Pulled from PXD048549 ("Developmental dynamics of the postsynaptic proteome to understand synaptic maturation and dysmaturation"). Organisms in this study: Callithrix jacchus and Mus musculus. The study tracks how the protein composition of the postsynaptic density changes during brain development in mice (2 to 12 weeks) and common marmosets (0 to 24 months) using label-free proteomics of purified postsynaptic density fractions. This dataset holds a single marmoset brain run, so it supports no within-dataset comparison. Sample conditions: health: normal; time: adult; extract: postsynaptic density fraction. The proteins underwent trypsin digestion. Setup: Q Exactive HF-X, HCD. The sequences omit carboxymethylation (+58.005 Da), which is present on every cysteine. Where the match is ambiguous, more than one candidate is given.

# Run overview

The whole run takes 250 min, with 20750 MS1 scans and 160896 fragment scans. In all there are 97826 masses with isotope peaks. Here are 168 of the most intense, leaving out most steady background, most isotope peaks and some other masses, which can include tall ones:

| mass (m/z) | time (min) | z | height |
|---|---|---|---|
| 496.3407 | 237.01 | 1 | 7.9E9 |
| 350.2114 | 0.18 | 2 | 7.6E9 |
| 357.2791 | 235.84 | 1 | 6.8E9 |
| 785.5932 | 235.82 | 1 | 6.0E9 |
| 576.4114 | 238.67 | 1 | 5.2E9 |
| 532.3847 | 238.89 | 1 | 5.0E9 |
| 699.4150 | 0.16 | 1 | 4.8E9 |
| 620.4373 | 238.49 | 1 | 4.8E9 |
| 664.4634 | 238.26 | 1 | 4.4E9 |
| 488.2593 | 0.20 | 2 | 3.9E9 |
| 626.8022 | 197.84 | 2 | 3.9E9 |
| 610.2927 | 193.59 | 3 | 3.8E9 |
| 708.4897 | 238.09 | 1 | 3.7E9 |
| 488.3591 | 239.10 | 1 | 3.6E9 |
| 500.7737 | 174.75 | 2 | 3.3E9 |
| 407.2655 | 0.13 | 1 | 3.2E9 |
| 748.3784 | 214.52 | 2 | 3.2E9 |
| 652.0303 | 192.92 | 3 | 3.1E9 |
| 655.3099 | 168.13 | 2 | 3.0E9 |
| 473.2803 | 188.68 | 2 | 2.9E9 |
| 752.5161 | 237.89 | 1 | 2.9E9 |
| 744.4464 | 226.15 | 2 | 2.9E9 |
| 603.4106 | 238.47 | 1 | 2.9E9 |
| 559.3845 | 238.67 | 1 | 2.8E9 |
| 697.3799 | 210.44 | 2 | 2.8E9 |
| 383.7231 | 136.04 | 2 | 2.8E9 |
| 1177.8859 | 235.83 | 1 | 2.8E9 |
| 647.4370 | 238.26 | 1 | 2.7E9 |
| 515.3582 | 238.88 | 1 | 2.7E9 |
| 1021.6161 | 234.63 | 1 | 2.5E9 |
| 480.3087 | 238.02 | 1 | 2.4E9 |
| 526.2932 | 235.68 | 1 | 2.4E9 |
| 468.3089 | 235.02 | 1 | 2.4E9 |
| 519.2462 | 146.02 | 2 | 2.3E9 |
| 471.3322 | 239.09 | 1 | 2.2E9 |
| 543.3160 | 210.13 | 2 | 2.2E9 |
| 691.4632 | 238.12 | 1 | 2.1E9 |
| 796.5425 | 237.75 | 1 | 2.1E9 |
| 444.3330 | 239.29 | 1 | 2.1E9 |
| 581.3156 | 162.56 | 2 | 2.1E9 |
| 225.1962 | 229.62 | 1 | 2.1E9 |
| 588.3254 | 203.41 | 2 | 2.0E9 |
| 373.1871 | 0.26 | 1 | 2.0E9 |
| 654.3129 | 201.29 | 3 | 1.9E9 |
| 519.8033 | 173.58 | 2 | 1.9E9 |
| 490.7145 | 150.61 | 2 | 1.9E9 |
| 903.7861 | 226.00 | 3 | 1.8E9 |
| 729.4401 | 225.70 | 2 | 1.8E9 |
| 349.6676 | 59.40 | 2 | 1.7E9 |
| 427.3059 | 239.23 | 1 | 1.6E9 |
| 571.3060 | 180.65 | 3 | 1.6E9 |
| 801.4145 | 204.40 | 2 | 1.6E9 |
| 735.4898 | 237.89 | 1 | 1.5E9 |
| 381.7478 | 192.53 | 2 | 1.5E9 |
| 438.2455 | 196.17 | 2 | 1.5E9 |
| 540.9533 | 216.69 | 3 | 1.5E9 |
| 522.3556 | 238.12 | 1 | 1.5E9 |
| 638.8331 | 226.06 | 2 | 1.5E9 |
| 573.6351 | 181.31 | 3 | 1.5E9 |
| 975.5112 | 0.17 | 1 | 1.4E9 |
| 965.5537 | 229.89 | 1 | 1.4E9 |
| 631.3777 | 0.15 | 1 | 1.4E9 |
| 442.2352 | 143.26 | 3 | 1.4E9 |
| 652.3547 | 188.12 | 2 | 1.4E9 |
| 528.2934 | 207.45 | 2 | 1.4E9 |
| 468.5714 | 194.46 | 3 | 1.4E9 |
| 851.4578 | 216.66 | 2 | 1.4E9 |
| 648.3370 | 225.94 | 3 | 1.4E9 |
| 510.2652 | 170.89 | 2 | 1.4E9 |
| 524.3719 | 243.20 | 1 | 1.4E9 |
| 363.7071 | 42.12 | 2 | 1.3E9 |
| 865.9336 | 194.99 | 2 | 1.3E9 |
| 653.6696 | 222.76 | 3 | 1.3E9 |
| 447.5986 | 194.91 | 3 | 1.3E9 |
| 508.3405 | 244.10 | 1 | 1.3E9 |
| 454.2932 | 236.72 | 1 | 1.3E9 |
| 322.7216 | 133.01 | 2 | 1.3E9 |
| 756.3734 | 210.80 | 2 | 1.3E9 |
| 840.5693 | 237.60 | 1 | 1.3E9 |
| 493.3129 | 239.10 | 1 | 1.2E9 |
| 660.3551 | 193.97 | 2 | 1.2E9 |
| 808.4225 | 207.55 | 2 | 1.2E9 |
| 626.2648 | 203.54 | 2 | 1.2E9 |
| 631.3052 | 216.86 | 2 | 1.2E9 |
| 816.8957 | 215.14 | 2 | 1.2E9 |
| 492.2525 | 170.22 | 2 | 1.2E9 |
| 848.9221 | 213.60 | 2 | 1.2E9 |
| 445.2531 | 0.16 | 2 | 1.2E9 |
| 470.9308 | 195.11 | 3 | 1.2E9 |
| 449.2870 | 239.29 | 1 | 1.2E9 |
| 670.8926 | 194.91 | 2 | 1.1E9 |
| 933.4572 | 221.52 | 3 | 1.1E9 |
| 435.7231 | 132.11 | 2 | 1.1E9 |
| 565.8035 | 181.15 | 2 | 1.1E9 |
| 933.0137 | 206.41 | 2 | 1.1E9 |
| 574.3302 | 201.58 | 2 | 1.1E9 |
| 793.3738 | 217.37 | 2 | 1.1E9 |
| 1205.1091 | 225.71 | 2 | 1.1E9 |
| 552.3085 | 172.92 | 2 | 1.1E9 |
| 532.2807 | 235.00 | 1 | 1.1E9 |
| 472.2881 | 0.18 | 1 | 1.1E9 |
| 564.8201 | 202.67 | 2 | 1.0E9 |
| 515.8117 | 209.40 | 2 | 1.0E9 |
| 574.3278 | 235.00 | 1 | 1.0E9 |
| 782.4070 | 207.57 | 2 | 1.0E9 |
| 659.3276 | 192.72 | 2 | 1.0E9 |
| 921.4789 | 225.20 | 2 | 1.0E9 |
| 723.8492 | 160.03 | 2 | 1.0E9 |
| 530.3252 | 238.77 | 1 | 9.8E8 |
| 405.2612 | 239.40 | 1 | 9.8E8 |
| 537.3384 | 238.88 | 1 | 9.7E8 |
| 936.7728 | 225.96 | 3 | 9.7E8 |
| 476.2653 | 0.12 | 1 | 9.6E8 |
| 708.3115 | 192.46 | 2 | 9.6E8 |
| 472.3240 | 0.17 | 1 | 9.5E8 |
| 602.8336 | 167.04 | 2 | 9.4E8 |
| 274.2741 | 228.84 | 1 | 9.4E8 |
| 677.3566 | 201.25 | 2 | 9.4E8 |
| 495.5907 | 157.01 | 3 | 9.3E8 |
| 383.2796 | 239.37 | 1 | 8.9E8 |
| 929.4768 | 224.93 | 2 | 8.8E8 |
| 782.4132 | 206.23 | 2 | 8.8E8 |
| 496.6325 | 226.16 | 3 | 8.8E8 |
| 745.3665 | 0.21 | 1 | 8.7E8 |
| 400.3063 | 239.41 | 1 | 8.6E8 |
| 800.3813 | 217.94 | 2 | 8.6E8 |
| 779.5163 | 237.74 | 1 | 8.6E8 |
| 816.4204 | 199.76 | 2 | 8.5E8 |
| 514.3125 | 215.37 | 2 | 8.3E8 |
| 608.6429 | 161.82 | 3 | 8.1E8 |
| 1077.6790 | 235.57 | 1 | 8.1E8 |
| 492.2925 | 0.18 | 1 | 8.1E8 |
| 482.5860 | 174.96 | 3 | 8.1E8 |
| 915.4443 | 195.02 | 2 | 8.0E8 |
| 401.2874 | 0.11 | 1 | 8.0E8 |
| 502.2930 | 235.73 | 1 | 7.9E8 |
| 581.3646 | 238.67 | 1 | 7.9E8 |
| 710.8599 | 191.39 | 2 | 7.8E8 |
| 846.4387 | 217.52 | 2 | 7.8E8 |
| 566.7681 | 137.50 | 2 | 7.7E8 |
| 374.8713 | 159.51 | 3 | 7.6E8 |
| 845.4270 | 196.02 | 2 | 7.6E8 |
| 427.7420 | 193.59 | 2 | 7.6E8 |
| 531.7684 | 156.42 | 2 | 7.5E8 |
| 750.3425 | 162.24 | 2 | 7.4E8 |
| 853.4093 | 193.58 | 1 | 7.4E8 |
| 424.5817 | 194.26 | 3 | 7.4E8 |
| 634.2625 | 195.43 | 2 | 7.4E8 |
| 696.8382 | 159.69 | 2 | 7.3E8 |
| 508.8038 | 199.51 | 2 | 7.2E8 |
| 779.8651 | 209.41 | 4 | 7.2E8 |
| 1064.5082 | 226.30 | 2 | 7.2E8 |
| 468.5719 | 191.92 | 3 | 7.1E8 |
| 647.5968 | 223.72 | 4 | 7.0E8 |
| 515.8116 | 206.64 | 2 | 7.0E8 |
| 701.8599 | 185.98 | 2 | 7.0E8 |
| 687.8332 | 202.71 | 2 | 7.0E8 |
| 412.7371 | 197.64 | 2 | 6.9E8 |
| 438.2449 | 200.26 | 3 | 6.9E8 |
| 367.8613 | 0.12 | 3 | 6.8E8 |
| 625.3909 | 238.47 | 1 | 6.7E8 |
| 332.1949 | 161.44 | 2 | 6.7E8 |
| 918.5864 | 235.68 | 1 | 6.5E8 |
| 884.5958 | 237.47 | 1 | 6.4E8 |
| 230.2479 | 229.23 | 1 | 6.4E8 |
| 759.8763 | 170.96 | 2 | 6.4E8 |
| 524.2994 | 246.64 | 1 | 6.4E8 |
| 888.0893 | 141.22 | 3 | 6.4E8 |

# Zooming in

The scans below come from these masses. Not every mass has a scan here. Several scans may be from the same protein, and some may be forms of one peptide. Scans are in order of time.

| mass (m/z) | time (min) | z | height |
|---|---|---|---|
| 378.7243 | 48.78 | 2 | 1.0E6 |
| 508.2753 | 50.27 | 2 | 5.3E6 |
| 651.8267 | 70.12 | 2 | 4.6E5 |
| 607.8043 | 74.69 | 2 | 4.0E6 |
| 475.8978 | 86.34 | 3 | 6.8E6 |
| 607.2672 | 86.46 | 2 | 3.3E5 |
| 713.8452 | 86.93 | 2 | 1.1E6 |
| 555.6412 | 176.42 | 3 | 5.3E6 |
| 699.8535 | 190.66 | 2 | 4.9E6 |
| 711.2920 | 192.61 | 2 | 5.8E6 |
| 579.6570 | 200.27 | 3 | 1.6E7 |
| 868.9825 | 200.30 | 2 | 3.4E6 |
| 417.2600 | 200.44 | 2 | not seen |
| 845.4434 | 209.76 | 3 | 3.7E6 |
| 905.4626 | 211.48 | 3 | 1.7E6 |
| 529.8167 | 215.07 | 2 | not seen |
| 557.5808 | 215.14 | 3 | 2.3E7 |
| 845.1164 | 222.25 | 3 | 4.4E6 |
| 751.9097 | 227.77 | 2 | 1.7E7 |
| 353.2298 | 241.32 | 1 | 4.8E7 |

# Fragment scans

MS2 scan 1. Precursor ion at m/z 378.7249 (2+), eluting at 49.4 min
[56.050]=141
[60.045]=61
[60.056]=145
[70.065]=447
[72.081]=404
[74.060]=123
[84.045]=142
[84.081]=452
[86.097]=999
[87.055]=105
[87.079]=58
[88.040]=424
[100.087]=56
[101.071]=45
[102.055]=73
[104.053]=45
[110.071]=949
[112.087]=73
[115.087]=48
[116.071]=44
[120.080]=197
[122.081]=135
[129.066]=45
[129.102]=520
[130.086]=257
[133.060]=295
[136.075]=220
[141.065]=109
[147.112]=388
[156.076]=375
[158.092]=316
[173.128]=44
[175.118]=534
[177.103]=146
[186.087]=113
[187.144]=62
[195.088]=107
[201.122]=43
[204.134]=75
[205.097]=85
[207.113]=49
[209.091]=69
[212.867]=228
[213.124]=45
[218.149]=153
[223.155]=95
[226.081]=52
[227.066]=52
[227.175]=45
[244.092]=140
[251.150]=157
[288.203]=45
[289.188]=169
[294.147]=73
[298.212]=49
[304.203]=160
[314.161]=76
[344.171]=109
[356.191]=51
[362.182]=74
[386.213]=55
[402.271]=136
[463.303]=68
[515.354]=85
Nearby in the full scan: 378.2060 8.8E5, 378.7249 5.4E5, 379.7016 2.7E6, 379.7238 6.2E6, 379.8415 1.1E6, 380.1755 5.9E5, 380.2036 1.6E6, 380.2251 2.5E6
Fragment assignments: none
Best hit: no confident match

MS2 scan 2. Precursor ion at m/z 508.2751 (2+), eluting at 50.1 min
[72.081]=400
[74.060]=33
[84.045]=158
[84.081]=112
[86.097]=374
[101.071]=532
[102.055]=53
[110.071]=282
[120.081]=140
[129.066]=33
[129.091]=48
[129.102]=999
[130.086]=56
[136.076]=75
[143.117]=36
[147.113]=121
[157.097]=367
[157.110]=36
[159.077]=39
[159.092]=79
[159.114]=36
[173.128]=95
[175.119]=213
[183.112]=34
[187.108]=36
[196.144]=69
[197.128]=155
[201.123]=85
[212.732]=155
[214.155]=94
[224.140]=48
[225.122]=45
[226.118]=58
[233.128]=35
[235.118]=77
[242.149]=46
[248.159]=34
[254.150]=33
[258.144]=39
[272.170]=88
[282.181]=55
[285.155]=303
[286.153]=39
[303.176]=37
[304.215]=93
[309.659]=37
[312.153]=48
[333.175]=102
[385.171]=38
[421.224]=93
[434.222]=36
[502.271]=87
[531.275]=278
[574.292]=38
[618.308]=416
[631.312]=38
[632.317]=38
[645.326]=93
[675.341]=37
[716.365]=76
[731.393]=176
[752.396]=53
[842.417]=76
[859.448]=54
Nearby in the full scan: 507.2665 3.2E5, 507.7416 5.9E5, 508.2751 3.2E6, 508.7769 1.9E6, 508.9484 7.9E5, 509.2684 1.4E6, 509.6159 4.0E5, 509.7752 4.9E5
Fragment assignments:
* 147.11 = y1
* 333.18 = y3
* 434.22 = y4
* 531.28 = y5
* 618.31 = y6
* 309.66 = y6^2+
* 731.39 = y7
* 859.45 = y8
* 157.10 = b2
* 285.16 = b3
* 130.09 = y1-NH3
* 258.14 = y2-H2O
* 842.42 = y8-NH3
* 421.22 = y8-H2O^2+
* 129.10 = a2
* 159.08 = int TG
* 173.13 = int IS-CO
* 183.11 = int IS-H2O
* 201.12 = int IS
* 214.16 = int QI-CO
* 242.15 = int QI
* 385.17 = int PTGE
* 72.08 = imm(V)
* 74.06 = imm(T)
* 84.05 = imm(E-H2O)
* 84.08 = imm(K-NH3)
* 86.10 = imm(L/I)
* 101.07 = imm(Q)
* 102.06 = imm(E)
Best hit: GVQISPTGEK, probability 99%
From: NADH dehydrogenase [ubiquinone] iron-sulfur protein 6, mitochondrial (LOC128930923, A0A8I3ZYF9)

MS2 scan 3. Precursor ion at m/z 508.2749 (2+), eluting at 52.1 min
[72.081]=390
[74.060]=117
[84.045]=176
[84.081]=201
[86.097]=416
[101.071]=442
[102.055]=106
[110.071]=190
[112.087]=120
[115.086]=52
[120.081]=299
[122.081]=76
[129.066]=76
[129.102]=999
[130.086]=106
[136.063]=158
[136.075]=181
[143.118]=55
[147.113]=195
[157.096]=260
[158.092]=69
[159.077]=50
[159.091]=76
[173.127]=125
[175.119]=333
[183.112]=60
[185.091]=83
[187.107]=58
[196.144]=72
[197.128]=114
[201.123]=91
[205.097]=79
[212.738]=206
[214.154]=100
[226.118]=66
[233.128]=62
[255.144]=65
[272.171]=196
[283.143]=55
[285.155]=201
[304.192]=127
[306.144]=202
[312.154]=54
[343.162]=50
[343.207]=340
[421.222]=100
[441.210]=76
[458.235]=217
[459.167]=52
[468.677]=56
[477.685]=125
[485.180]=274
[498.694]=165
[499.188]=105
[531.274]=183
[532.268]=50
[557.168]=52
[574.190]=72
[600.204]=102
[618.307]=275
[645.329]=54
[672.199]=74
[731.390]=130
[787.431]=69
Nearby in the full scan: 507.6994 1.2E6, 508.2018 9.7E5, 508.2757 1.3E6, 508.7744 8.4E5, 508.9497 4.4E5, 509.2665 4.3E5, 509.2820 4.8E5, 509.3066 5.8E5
Same precursor as scan 2, but 2 min later. Recurring here: that scan's b2, b3, y1, y5, y6 and y7.
Fragment assignments:
* 147.11 = y1
* 531.27 = y5
* 618.31 = y6
* 731.39 = y7
* 157.10 = b2
* 285.16 = b3
* 130.09 = y1-NH3
* 421.22 = y8-H2O^2+
* 129.10 = a2
* 343.16 = int SPTG
* 72.08 = imm(V)
* 74.06 = imm(T)
* 84.05 = imm(E-H2O)
* 84.08 = imm(K-NH3)
* 86.10 = imm(L/I)
* 101.07 = imm(Q)
* 102.06 = imm(E)
Best hit: GVQISPTGEK, probability 99%
From: NADH dehydrogenase [ubiquinone] iron-sulfur protein 6, mitochondrial (LOC128930923, A0A8I3ZYF9)

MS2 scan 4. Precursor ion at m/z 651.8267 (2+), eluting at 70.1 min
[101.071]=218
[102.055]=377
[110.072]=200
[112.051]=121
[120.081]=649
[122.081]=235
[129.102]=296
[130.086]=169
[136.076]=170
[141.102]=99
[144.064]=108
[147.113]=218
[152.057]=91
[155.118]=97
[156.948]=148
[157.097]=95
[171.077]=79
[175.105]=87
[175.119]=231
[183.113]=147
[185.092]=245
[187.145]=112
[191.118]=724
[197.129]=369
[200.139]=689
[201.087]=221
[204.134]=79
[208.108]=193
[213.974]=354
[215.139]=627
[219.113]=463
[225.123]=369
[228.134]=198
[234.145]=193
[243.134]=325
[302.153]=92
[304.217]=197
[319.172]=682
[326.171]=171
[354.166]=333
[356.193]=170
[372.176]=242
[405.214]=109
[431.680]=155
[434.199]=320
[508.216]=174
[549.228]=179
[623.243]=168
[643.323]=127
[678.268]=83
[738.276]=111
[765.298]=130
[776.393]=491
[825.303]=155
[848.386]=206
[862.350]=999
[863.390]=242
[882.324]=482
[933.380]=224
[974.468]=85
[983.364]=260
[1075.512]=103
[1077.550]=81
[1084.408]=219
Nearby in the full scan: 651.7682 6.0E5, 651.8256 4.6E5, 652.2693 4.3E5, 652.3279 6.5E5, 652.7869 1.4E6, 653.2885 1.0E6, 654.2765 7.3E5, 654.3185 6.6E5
Fragment assignments:
* 147.11 = y1
* 234.15 = y2
* 848.39 = y7
* 1075.51 = y9
* 228.13 = b2
* 356.19 = b3
* 129.10 = y1-H2O
* 130.09 = y1-NH3
* 372.18 = y6-H2O^2+
* 200.14 = a2
* 101.07 = imm(Q)
* 110.07 = imm(H)
* 120.08 = imm(F)
Best hit: NIQVSHQDFSK, probability 60%
From: Programmed cell death 6-interacting protein (PDCD6IP, U3ECK0), if the peptide is right

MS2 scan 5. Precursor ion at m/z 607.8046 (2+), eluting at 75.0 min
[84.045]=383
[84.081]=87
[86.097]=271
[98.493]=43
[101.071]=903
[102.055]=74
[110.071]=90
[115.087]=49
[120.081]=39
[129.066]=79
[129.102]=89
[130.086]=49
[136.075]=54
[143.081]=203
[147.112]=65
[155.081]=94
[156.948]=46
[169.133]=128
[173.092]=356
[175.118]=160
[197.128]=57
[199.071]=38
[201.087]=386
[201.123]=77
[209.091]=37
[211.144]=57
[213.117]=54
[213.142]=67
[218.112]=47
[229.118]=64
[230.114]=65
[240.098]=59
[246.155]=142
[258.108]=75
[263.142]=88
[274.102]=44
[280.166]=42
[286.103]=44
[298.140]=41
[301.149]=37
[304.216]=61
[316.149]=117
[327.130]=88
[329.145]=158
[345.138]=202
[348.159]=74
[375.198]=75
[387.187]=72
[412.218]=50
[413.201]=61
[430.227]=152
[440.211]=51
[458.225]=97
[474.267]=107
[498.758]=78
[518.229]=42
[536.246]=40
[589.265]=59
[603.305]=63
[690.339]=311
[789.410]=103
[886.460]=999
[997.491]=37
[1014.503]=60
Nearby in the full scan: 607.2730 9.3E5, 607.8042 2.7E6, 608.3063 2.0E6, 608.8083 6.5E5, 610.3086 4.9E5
Fragment assignments:
* 175.12 = y1
* 246.16 = y2
* 375.20 = y3
* 474.27 = y4
* 603.31 = y5
* 690.34 = y6
* 789.41 = y7
* 886.46 = y8
* 201.09 = b2
* 329.15 = b3
* 997.49 = y9-NH3
* 498.76 = y9-H2O^2+
* 173.09 = a2
* 301.15 = a3
* 298.14 = int VSE-H2O
* 316.15 = int VSE
* 412.22 = int QPVS
* 413.20 = int PVSE
* 84.05 = imm(E-H2O)
* 101.07 = imm(Q)
* 102.06 = imm(E)
Best hit: AEQPVSEVEAR, probability 99%
From: NADH dehydrogenase [ubiquinone] iron-sulfur protein 6, mitochondrial (LOC128930923, A0A8I3ZYF9)

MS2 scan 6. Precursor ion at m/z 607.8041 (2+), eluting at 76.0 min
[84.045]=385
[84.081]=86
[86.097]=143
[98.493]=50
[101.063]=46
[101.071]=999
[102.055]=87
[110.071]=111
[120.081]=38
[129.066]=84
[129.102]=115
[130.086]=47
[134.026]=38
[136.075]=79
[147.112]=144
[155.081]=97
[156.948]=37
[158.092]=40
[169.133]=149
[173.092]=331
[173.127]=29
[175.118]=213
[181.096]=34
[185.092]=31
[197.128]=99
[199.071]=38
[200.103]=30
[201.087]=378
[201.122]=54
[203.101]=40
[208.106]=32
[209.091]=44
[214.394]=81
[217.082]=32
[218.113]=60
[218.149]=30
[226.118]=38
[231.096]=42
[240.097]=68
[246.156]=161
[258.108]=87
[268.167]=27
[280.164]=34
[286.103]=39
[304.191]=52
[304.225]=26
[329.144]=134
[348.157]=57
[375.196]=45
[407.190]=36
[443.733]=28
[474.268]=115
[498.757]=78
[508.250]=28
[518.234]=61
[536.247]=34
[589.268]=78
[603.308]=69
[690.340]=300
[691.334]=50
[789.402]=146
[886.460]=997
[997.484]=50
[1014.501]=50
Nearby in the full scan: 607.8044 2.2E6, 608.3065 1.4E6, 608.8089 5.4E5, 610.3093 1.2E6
The same precursor as scan 5. Shared peaks include scan 5's y1, y2, y3, y4, y5, y6, y7 and y8.
Fragment assignments:
* 175.12 = y1
* 246.16 = y2
* 375.20 = y3
* 474.27 = y4
* 603.31 = y5
* 690.34 = y6
* 789.40 = y7
* 886.46 = y8
* 443.73 = y8^2+
* 201.09 = b2
* 329.14 = b3
* 158.09 = y1-NH3
* 997.48 = y9-NH3
* 498.76 = y9-H2O^2+
* 173.09 = a2
* 169.13 = int PV-CO
* 197.13 = int PV
* 199.07 = int SE-H2O
* 217.08 = int SE
* 226.12 = int QP
* 240.10 = int EQ-H2O
* 258.11 = int EQ
* 84.05 = imm(E-H2O)
* 101.07 = imm(Q)
* 102.06 = imm(E)
Best hit: AEQPVSEVEAR, probability 99%
From: NADH dehydrogenase [ubiquinone] iron-sulfur protein 6, mitochondrial (LOC128930923, A0A8I3ZYF9)

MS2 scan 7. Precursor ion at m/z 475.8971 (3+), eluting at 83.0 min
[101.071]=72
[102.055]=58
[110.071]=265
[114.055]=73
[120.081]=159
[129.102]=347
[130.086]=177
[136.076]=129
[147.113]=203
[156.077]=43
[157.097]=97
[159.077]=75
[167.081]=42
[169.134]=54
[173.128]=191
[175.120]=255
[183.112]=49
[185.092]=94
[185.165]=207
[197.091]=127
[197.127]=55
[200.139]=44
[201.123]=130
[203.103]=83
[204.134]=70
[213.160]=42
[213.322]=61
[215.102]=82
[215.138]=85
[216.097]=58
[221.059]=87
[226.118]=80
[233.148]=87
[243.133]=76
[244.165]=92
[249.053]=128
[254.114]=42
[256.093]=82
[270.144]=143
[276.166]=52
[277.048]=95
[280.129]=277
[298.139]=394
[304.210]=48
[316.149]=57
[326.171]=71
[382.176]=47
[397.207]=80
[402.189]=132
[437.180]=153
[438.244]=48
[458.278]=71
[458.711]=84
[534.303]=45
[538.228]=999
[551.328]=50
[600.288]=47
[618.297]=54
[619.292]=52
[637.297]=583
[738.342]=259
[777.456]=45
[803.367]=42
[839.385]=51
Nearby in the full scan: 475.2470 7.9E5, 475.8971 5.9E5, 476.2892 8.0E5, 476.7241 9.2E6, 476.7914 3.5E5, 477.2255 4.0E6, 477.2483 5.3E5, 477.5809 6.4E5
Fragment assignments:
* 147.11 = y1
* 244.17 = y2
* 438.24 = y4
* 551.33 = y5
* 276.17 = y5^2+
* 213.16 = b2
* 129.10 = y1-H2O
* 130.09 = y1-NH3
* 534.30 = y5-NH3
* 185.17 = a2
* 110.07 = imm(H)
Best hit: VISCDGGGGALGHPK, probability 90%
From: NADH dehydrogenase [ubiquinone] iron-sulfur protein 6, mitochondrial (LOC128930923, A0A8I3ZYF9)

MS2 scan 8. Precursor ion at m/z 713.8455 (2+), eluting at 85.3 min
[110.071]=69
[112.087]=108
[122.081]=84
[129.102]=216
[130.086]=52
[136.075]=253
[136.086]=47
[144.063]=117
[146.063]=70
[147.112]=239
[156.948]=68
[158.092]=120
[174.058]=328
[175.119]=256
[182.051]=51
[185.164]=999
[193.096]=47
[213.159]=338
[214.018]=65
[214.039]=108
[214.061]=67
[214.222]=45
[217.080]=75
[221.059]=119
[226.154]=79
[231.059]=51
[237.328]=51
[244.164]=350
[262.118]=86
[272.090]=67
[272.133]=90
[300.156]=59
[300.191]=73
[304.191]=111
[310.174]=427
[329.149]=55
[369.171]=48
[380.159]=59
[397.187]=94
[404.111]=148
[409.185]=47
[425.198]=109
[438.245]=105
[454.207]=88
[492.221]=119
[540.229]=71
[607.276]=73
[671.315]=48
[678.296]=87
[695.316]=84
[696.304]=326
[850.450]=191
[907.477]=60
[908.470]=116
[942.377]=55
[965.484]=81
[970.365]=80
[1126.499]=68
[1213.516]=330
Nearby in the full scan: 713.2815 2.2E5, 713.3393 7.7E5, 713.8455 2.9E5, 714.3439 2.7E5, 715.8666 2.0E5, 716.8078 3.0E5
Fragment assignments:
* 147.11 = y1
* 244.16 = y2
* 438.25 = y4
* 850.45 = y10
* 965.48 = y11
* 1126.50 = y12
* 1213.52 = y13
* 213.16 = b2
* 300.19 = b3
* 129.10 = y1-H2O
* 130.09 = y1-NH3
* 226.15 = y2-H2O
* 185.16 = a2
* 110.07 = imm(H)
Best hit: VISCDGGGGALGHPK isolated at M+1, probability 99%
From: NADH dehydrogenase [ubiquinone] iron-sulfur protein 6, mitochondrial (LOC128930923, A0A8I3ZYF9)

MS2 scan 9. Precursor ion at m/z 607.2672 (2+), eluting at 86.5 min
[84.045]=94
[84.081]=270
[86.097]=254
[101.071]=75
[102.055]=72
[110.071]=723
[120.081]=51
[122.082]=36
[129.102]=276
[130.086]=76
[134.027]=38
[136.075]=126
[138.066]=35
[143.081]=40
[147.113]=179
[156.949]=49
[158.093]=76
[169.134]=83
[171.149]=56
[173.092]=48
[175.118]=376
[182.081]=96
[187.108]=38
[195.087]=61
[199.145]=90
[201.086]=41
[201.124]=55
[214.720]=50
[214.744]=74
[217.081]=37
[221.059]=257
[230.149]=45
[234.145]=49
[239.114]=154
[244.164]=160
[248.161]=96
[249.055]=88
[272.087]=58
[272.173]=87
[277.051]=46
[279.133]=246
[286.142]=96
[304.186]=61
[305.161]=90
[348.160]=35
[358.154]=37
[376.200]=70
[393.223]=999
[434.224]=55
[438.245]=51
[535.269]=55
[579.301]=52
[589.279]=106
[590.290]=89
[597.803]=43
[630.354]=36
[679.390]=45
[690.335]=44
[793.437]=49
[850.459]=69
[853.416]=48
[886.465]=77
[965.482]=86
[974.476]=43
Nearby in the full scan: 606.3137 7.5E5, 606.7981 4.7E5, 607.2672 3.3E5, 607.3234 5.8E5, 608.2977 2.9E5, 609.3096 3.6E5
Compared with scan 7, this peptide measures about 212.15 Da lighter. Recurring here: that scan's y1, y2 and y4.
Fragment assignments:
* 147.11 = y1
* 244.16 = y2
* 438.25 = y4
* 679.39 = y7
* 793.44 = y9
* 850.46 = y10
* 965.48 = y11
* 249.06 = b2
* 129.10 = y1-H2O
* 130.09 = y1-NH3
* 221.06 = a2
* 84.08 = imm(K-NH3)
* 86.10 = imm(L/I)
* 110.07 = imm(H)
Best hit: SCDGGGGALGHPK, probability 90%
From: NADH dehydrogenase [ubiquinone] iron-sulfur protein 6, mitochondrial (LOC128930923, A0A8I3ZYF9)

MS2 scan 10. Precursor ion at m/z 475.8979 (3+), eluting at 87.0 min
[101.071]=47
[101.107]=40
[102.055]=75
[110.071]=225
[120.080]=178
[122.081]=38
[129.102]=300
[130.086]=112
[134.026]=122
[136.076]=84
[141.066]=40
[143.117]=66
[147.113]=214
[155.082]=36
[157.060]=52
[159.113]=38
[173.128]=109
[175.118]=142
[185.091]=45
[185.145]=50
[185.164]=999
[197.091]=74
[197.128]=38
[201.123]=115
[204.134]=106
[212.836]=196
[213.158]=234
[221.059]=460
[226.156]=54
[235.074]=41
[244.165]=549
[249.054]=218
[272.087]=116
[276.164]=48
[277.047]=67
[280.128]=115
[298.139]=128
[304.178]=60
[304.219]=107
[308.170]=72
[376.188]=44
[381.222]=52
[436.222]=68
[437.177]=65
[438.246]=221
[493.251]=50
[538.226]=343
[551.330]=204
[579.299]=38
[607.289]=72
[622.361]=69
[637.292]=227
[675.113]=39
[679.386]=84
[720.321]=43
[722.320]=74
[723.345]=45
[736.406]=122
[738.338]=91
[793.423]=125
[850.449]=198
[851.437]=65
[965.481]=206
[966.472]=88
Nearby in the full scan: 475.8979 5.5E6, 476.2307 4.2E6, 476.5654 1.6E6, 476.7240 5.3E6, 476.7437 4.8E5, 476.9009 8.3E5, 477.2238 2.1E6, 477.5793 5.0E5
The same precursor as scan 7, but 4 min later. Shared peaks include scan 7's b2, y1, y2, y4, y5 and y5^2+.
Fragment assignments:
* 147.11 = y1
* 244.17 = y2
* 381.22 = y3
* 438.25 = y4
* 551.33 = y5
* 276.16 = y5^2+
* 622.36 = y6
* 679.39 = y7
* 736.41 = y8
* 793.42 = y9
* 850.45 = y10
* 965.48 = y11
* 213.16 = b2
* 129.10 = y1-H2O
* 130.09 = y1-NH3
* 226.16 = y2-H2O
* 185.16 = a2
* 173.13 = int IS-CO
* 201.12 = int IS
* 221.06 = int SC-CO
* 249.05 = int SC
* 277.05 = int CD
* 308.17 = int LGH
* 101.11 = imm(K)
* 110.07 = imm(H)
Best hit: VISCDGGGGALGHPK, probability 99%
From: NADH dehydrogenase [ubiquinone] iron-sulfur protein 6, mitochondrial (LOC128930923, A0A8I3ZYF9)

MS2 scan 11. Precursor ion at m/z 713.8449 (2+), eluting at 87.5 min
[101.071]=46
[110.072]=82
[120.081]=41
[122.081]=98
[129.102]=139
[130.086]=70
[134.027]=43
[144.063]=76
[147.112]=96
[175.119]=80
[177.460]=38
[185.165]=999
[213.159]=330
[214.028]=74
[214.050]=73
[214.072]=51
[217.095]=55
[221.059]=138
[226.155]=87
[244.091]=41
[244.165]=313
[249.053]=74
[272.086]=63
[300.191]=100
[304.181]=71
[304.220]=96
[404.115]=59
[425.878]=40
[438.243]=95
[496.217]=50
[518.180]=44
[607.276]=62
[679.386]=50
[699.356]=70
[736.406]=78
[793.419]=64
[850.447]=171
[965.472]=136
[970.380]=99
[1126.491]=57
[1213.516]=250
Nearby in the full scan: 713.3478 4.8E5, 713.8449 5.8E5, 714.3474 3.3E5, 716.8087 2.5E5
Fragment assignments:
* 147.11 = y1
* 244.17 = y2
* 438.24 = y4
* 679.39 = y7
* 736.41 = y8
* 793.42 = y9
* 850.45 = y10
* 965.47 = y11
* 1126.49 = y12
* 1213.52 = y13
* 607.28 = y13^2+
* 213.16 = b2
* 300.19 = b3
* 129.10 = y1-H2O
* 130.09 = y1-NH3
* 226.16 = y2-H2O
* 185.17 = a2
* 221.06 = int SC-CO
* 249.05 = int SC
* 110.07 = imm(H)
Best hit: VISCDGGGGALGHPK isolated at M+1, probability 99%
From: NADH dehydrogenase [ubiquinone] iron-sulfur protein 6, mitochondrial (LOC128930923, A0A8I3ZYF9)

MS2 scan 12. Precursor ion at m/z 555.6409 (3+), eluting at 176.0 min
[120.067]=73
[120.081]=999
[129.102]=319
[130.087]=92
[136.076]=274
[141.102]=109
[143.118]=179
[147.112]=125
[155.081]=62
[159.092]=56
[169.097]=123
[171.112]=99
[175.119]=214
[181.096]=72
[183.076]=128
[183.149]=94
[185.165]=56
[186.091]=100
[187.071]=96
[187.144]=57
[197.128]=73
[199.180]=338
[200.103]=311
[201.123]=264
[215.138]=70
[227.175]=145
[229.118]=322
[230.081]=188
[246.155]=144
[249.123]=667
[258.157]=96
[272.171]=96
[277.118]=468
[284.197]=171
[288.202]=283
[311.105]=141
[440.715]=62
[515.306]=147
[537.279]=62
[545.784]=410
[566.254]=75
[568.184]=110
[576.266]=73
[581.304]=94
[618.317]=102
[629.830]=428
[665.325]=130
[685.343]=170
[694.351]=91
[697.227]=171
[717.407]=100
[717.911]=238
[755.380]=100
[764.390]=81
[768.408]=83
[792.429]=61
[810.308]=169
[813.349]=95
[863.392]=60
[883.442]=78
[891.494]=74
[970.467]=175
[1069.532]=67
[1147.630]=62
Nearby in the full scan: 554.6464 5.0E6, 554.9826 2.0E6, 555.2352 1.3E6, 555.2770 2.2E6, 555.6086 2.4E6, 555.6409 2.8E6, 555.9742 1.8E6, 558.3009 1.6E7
Fragment assignments:
* 175.12 = y1
* 246.16 = y2
* 618.32 = y6
* 755.38 = y7
* 883.44 = y8
* 970.47 = y9
* 1069.53 = y10
* 200.10 = b2
* 183.08 = b2-NH3
Best hit: AQLGILVSQHSGVEAR, probability 90%
From: Extended synaptotagmin-1 (ESYT1, F6RL52)

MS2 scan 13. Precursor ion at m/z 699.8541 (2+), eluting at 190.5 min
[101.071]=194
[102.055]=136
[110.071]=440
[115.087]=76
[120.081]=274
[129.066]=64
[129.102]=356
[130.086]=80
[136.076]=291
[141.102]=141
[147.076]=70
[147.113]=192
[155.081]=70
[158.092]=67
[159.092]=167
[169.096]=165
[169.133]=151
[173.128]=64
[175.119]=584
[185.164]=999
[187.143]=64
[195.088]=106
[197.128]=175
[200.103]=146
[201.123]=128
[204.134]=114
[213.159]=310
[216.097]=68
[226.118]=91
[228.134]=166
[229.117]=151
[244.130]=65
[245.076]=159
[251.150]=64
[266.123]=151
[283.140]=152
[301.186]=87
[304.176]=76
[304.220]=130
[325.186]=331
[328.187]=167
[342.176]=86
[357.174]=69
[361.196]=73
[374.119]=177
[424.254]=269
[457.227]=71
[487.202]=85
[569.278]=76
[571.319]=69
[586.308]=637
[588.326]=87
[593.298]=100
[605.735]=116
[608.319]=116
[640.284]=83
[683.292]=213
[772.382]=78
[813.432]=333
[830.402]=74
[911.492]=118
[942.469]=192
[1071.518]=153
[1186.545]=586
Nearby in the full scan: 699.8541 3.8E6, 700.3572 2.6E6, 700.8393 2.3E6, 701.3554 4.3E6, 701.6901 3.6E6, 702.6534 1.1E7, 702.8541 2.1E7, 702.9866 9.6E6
Fragment assignments:
* 175.12 = y1
* 361.20 = y2
* 586.31 = y4
* 813.43 = y6
* 942.47 = y7
* 1071.52 = y8
* 1186.55 = y9
* 213.16 = b2
* 328.19 = b3
* 457.23 = b4
* 158.09 = y1-NH3
* 569.28 = y4-NH3
* 185.16 = a2
* 325.19 = int LNP
* 357.17 = int ELN
* 374.12 = int DEE
* 487.20 = int IDEE
* 101.07 = imm(Q)
* 102.06 = imm(E)
* 159.09 = imm(W)
Best hit: VIDEELNPQWR, probability 99%
From: Extended synaptotagmin-1 (ESYT1, F6RL52)

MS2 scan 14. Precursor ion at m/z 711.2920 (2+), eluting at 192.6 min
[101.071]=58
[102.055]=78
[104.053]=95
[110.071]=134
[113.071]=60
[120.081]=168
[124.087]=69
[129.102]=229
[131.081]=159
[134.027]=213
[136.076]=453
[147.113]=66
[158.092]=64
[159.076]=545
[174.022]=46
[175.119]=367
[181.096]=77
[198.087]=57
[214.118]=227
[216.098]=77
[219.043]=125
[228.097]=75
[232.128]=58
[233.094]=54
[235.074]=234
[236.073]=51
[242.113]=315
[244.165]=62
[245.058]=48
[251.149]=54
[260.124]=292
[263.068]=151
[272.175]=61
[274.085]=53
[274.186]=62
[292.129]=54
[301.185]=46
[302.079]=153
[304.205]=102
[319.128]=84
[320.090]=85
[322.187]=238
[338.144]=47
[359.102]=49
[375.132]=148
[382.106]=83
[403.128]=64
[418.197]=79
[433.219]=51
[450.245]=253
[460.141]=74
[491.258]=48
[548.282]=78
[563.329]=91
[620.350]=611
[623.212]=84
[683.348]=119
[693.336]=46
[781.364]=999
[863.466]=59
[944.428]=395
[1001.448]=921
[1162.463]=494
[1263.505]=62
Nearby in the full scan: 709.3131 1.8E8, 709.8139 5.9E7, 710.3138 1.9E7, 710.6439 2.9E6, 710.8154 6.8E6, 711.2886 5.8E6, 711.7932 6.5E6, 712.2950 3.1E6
Fragment assignments:
* 175.12 = y1
* 322.19 = y2
* 450.25 = y3
* 563.33 = y4
* 620.35 = y5
* 781.36 = y6
* 944.43 = y7
* 1001.45 = y8
* 1162.46 = y9
* 1263.51 = y10
* 159.08 = b2
* 260.12 = b3
* 158.09 = y1-NH3
* 433.22 = y3-NH3
* 242.11 = b3-H2O
* 403.13 = b4-H2O
* 623.21 = b6-H2O
* 131.08 = a2
* 232.13 = a3
* 219.04 = int CG
* 235.07 = int TC-CO
* 245.06 = int TC-H2O
* 263.07 = int TC
* 302.08 = int GTC-H2O
* 320.09 = int GTC
* 382.11 = int CGY
* 101.07 = imm(Q)
* 120.08 = imm(F)
* 136.08 = imm(Y)
Best hit: TGTCGYCGLQFR, probability 99%
From: NADH dehydrogenase [ubiquinone] iron-sulfur protein 6, mitochondrial (LOC128930923, A0A8I3ZYF9)

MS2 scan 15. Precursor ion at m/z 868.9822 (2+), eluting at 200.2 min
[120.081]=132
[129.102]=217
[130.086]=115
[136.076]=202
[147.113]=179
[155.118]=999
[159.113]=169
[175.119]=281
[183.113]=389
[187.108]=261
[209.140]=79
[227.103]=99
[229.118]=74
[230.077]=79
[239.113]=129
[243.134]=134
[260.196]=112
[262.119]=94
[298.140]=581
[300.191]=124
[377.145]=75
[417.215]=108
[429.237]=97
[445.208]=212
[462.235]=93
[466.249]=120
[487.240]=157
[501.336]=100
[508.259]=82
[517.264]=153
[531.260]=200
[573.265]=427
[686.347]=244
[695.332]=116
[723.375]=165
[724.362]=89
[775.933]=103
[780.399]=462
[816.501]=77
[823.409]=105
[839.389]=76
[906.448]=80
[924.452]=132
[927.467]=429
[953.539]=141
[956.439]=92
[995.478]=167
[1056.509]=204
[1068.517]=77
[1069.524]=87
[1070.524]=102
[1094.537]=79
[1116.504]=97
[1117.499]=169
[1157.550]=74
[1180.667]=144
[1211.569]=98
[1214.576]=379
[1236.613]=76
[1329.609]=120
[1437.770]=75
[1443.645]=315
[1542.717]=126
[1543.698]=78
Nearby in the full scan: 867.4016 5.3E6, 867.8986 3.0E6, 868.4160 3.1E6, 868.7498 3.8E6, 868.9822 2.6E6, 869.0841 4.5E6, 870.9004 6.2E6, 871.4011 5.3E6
Fragment assignments:
* 147.11 = y1
* 260.20 = y2
* 501.34 = y4
* 953.54 = y8
* 1180.67 = y11
* 1437.77 = y13
* 775.93 = y14^2+
* 187.11 = b2
* 300.19 = b3
* 429.24 = b4
* 1236.61 = b12
* 129.10 = y1-H2O
* 130.09 = y1-NH3
* 159.11 = a2
Best hit: SVIEQGGIHTVDQLIK, probability 99%
From: Programmed cell death 6-interacting protein (PDCD6IP, U3ECK0)

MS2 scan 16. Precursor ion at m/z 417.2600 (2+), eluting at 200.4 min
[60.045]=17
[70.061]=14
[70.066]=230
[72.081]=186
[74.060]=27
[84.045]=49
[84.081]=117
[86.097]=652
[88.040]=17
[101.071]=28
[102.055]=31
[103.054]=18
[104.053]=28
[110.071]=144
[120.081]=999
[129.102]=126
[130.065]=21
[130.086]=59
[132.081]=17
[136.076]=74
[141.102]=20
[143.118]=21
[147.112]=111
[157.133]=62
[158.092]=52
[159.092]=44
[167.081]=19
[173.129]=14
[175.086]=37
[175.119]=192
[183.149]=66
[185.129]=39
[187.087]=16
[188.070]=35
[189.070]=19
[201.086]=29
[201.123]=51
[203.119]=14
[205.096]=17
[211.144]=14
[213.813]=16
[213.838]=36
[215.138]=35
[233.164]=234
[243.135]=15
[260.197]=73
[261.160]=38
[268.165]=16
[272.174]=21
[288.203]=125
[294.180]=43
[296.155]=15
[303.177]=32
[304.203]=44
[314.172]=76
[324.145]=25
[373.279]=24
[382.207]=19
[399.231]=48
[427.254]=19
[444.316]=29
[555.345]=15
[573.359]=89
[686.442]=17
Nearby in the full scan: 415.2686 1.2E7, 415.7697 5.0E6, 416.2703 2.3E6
Fragment assignments:
* 147.11 = y1
* 260.20 = y2
* 373.28 = y3
* 444.32 = y4
* 573.36 = y5
* 686.44 = y6
* 261.16 = b2
* 129.10 = y1-H2O
* 130.09 = y1-NH3
* 555.35 = y5-H2O
* 233.16 = a2
* 157.13 = int AL-CO
* 185.13 = int AL
* 201.09 = int EA
* 215.14 = int LE-CO
* 243.14 = int LE
* 314.17 = int LEA
* 427.25 = int LEAL
* 84.05 = imm(E-H2O)
* 84.08 = imm(K-NH3)
* 86.10 = imm(L/I)
* 102.06 = imm(E)
* 120.08 = imm(F)
Best hit: FLEALLK, probability 95%
From: Ral GTPase-activating protein subunit alpha-1 (Ralgapa1, Q6GYP7, Mus musculus)

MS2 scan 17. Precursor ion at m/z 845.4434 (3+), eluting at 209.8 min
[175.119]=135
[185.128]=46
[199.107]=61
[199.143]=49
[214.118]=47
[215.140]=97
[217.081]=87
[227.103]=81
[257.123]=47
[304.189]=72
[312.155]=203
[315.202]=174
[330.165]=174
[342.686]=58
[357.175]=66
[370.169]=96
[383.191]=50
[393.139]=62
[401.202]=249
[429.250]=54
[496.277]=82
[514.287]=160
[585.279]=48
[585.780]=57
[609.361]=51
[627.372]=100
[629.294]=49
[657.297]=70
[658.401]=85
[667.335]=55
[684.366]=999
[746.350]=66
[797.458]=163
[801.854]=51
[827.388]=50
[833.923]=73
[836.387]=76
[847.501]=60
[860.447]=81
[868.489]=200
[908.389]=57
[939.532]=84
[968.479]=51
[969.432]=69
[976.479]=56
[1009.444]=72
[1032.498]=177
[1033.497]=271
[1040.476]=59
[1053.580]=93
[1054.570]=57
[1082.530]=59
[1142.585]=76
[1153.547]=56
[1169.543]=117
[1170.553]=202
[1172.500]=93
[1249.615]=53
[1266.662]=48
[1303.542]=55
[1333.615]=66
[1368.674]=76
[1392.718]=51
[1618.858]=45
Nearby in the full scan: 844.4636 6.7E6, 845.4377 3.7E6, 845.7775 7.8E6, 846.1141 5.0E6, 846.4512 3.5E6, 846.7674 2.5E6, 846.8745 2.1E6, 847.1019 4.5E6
Fragment assignments:
* 315.20 = y3
* 429.25 = y4
* 684.37 = y7
* 342.69 = y7^2+
* 797.46 = y8
* 868.49 = y9
* 939.53 = y10
* 1053.58 = y11
* 1618.86 = y16
* 217.08 = b2
* 330.17 = b3
* 401.20 = b4
* 514.29 = b5
* 627.37 = b6
* 1142.59 = b10
* 1368.67 = b12
* 833.92 = b15^2+
* 667.34 = y7-NH3
* 312.16 = b3-H2O
* 383.19 = b4-H2O
* 496.28 = b5-H2O
* 609.36 = b6-H2O
* 860.45 = b16-H2O^2+
* 185.13 = int IA
* 199.11 = int PE-CO
* 215.14 = int TI
* 227.10 = int PE
* 257.12 = int NAA
* 357.18 = int ELN
Best hit: DTIALLCKPEPELNAAIPSANPAK, probability 99%
From: Programmed cell death 6-interacting protein (PDCD6IP, U3ECK0)

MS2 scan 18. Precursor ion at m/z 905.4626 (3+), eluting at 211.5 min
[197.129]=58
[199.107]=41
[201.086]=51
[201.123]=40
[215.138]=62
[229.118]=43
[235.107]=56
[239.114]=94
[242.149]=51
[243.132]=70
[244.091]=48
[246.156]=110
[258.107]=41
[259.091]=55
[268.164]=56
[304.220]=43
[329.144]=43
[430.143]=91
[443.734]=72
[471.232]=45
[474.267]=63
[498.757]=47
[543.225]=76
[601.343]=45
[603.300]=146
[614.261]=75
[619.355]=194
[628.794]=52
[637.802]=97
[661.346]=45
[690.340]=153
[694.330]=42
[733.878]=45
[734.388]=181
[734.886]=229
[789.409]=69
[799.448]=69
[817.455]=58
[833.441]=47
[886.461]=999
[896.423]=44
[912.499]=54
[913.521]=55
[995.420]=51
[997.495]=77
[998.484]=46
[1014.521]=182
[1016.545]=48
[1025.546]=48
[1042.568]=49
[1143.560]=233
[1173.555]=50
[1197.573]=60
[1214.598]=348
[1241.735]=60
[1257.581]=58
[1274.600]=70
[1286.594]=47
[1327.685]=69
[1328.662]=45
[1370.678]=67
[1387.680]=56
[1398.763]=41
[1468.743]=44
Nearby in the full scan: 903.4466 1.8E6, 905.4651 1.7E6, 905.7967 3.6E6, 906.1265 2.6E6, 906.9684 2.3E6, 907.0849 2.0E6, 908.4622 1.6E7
Relative to scan 5, the neutral mass is about 1499.77 Da heavier. Shared peaks include that scan's y2, y4, y6, y7 and y8.
Fragment assignments:
* 246.16 = y2
* 474.27 = y4
* 690.34 = y6
* 789.41 = y7
* 886.46 = y8
* 443.73 = y8^2+
* 1014.52 = y9
* 1143.56 = y10
* 1214.60 = y11
* 1327.69 = y12
* 1274.60 = b11
* 637.80 = b11^2+
* 1387.68 = b12
* 997.50 = y9-NH3
* 498.76 = y9-H2O^2+
* 1197.57 = y11-NH3
* 1257.58 = b11-NH3
* 628.79 = b11-H2O^2+
* 197.13 = int PV
* 201.09 = int AE
* 201.12 = int EV-CO
* 229.12 = int EV
* 244.09 = int NE
* 258.11 = int EQ
* 329.14 = int AEQ
Best hit: QKEVNENFGIDLIAEQPVSEVEAR, probability 90%
From: NADH dehydrogenase [ubiquinone] iron-sulfur protein 6, mitochondrial (LOC128930923, A0A8I3ZYF9)

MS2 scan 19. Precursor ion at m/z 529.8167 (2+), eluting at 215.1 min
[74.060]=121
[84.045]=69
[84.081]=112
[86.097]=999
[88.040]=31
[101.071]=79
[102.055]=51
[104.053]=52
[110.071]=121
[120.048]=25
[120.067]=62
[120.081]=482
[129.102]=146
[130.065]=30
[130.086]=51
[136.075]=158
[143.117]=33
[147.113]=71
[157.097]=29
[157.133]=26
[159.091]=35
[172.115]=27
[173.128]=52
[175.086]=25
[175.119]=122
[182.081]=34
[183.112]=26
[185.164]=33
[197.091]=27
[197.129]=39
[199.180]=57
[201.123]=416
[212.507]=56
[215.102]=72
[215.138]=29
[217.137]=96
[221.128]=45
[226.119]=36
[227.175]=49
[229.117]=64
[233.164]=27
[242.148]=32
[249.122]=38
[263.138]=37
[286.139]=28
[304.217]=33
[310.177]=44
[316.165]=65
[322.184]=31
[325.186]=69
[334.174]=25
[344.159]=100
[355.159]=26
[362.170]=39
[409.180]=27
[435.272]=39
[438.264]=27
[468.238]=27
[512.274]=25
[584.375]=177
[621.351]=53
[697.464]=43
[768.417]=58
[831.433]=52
Fragment assignments:
* 147.11 = y1
* 584.38 = y5
* 697.46 = y6
* 215.10 = b2
* 362.17 = b3
* 129.10 = y1-H2O
* 130.09 = y1-NH3
* 197.09 = b2-H2O
* 344.16 = b3-H2O
* 334.17 = a3
* 197.13 = int PV
* 221.13 = int TF-CO
* 242.15 = int QL
* 249.12 = int TF
* 325.19 = int PVQ
* 74.06 = imm(T)
* 84.05 = imm(Q-NH3)
* 84.08 = imm(K-NH3)
* 86.10 = imm(L/I)
* 101.07 = imm(Q)
* 120.08 = imm(F)
Best hit: (ac)-ATFIPVQLK, probability 98%
From: Programmed cell death 6-interacting protein (PDCD6IP, U3ECK0)

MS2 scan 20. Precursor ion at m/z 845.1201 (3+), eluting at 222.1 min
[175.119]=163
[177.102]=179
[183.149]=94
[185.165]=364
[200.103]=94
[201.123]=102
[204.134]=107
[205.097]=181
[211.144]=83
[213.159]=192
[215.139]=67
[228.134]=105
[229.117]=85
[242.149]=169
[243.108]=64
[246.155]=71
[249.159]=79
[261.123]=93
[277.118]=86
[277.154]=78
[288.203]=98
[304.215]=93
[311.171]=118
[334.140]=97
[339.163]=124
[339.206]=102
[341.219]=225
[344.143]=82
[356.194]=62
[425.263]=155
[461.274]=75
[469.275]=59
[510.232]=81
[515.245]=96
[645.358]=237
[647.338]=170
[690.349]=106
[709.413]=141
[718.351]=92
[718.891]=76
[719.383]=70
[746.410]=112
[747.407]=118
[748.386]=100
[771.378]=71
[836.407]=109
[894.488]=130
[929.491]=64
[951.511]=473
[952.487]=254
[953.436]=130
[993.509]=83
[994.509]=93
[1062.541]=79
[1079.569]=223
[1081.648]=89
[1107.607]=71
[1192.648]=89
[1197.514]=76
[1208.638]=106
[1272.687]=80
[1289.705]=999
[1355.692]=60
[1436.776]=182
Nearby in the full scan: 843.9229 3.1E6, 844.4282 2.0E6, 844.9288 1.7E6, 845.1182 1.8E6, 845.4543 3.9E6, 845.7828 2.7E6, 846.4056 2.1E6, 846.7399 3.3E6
Fragment assignments:
* 175.12 = y1
* 288.20 = y2
* 425.26 = y3
* 709.41 = y6
* 894.49 = y8
* 951.51 = y9
* 1079.57 = y10
* 1192.65 = y11
* 1289.71 = y12
* 645.36 = y12^2+
* 1436.78 = y13
* 718.89 = y13^2+
* 213.16 = b2
* 341.22 = b3
* 469.28 = b5
* 1062.54 = y10-NH3
* 1272.69 = y12-NH3
* 1208.64 = y22-H2O^2+
* 185.17 = a2
* 183.15 = int PL-CO
* 200.10 = int QA
* 201.12 = int LD-CO
* 211.14 = int PL
* 228.13 = int QV
* 229.12 = int LD
* 242.15 = int LQ
* 243.11 = int QGG
* 344.14 = int LDD
* 356.19 = int QAGV
Best hit: VLQAGVLDDWFPLQGGQGQVHLR, probability 90%
From: Extended synaptotagmin-1 (ESYT1, F6RL52)

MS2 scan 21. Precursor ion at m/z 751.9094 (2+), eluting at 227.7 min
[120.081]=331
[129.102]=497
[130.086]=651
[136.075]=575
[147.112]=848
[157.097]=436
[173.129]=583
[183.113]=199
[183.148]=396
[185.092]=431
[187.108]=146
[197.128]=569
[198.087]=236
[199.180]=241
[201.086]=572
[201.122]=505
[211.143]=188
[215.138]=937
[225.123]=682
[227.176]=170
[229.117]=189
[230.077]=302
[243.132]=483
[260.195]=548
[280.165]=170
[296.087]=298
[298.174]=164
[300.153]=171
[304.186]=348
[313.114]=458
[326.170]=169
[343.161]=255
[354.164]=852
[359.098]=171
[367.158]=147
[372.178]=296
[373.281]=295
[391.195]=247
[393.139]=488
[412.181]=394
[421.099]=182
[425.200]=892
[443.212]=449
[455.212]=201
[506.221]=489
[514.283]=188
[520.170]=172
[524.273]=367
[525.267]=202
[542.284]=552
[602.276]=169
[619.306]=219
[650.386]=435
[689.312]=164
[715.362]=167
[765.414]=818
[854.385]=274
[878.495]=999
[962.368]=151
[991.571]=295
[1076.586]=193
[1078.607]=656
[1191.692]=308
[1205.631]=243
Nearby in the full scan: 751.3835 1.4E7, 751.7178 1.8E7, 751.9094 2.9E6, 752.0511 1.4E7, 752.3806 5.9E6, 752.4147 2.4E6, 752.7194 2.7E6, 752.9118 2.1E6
Fragment assignments:
* 147.11 = y1
* 1076.59 = y9
* 1205.63 = y10
* 185.09 = b2
* 298.17 = b3
* 689.31 = b6
* 129.10 = y1-H2O
* 130.09 = y1-NH3
* 201.12 = y2-NH3
* 280.17 = b3-H2O
* 157.10 = a2
* 120.08 = imm(F)
Best hit: SPIEDFIQELLAK, probability 90%
From: Protein phosphatase 1 regulatory subunit 14 (PPP1R14A, F6TA78)

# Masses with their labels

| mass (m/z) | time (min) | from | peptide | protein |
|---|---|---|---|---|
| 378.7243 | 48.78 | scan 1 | unassigned | - |
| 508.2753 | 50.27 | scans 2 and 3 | GVQISPTGEK | NADH dehydrogenase [ubiquinone] iron-sulfur protein 6, mitochondrial (A0A8I3ZYF9) |
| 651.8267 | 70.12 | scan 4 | NIQVSHQDFSK (uncertain) | PDCD6IP, if the peptide is right |
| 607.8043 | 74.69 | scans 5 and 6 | AEQPVSEVEAR | NADH dehydrogenase [ubiquinone] iron-sulfur protein 6, mitochondrial (A0A8I3ZYF9) |
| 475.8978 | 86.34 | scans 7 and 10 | VISCDGGGGALGHPK | NADH dehydrogenase [ubiquinone] iron-sulfur protein 6, mitochondrial (A0A8I3ZYF9) |
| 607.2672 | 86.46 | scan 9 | SCDGGGGALGHPK | NADH dehydrogenase [ubiquinone] iron-sulfur protein 6, mitochondrial (A0A8I3ZYF9) |
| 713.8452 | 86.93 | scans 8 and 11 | VISCDGGGGALGHPK isolated at M+1 | NADH dehydrogenase [ubiquinone] iron-sulfur protein 6, mitochondrial (A0A8I3ZYF9) |
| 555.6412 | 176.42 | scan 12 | AQLGILVSQHSGVEAR | ESYT1 |
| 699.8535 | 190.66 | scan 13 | VIDEELNPQWR | ESYT1 |
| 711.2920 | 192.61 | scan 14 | TGTCGYCGLQFR | NADH dehydrogenase [ubiquinone] iron-sulfur protein 6, mitochondrial (A0A8I3ZYF9) |
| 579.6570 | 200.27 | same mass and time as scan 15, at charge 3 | SVIEQGGIHTVDQLIK | PDCD6IP |
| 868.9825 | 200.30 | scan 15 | SVIEQGGIHTVDQLIK | PDCD6IP |
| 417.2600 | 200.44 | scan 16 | FLEALLK | Ralgapa1 |
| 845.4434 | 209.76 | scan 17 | DTIALLCKPEPELNAAIPSANPAK | PDCD6IP |
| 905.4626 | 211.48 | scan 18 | QKEVNENFGIDLIAEQPVSEVEAR | NADH dehydrogenase [ubiquinone] iron-sulfur protein 6, mitochondrial (A0A8I3ZYF9) |
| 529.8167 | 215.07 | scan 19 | (ac)-ATFIPVQLK | PDCD6IP |
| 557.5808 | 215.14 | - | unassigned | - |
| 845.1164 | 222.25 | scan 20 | VLQAGVLDDWFPLQGGQGQVHLR | ESYT1 |
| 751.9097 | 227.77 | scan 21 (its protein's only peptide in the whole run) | SPIEDFIQELLAK | PPP1R14A (rests on one peptide) |
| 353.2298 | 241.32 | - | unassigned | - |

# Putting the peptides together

- Scans 2, 3, 5, 6, 7, 8, 9, 10, 11, 14 and 18: 6 peptides of NADH dehydrogenase [ubiquinone] iron-sulfur protein 6, mitochondrial (LOC128930923, A0A8I3ZYF9). These scans cover residues 29-38, 60-98 and 109-120 of its 124 residues.
- Scans 12, 13 and 20: 3 peptides of Extended synaptotagmin-1 (ESYT1, F6RL52). These scans cover residues 373-383, 423-445 and 908-923 of its 1104 residues.
- Scans 15, 17 and 19: 3 peptides of Programmed cell death 6-interacting protein (PDCD6IP, U3ECK0). These scans cover residues 2-10, 428-443 and 523-546 of its 873 residues. Scan 4 may belong here too.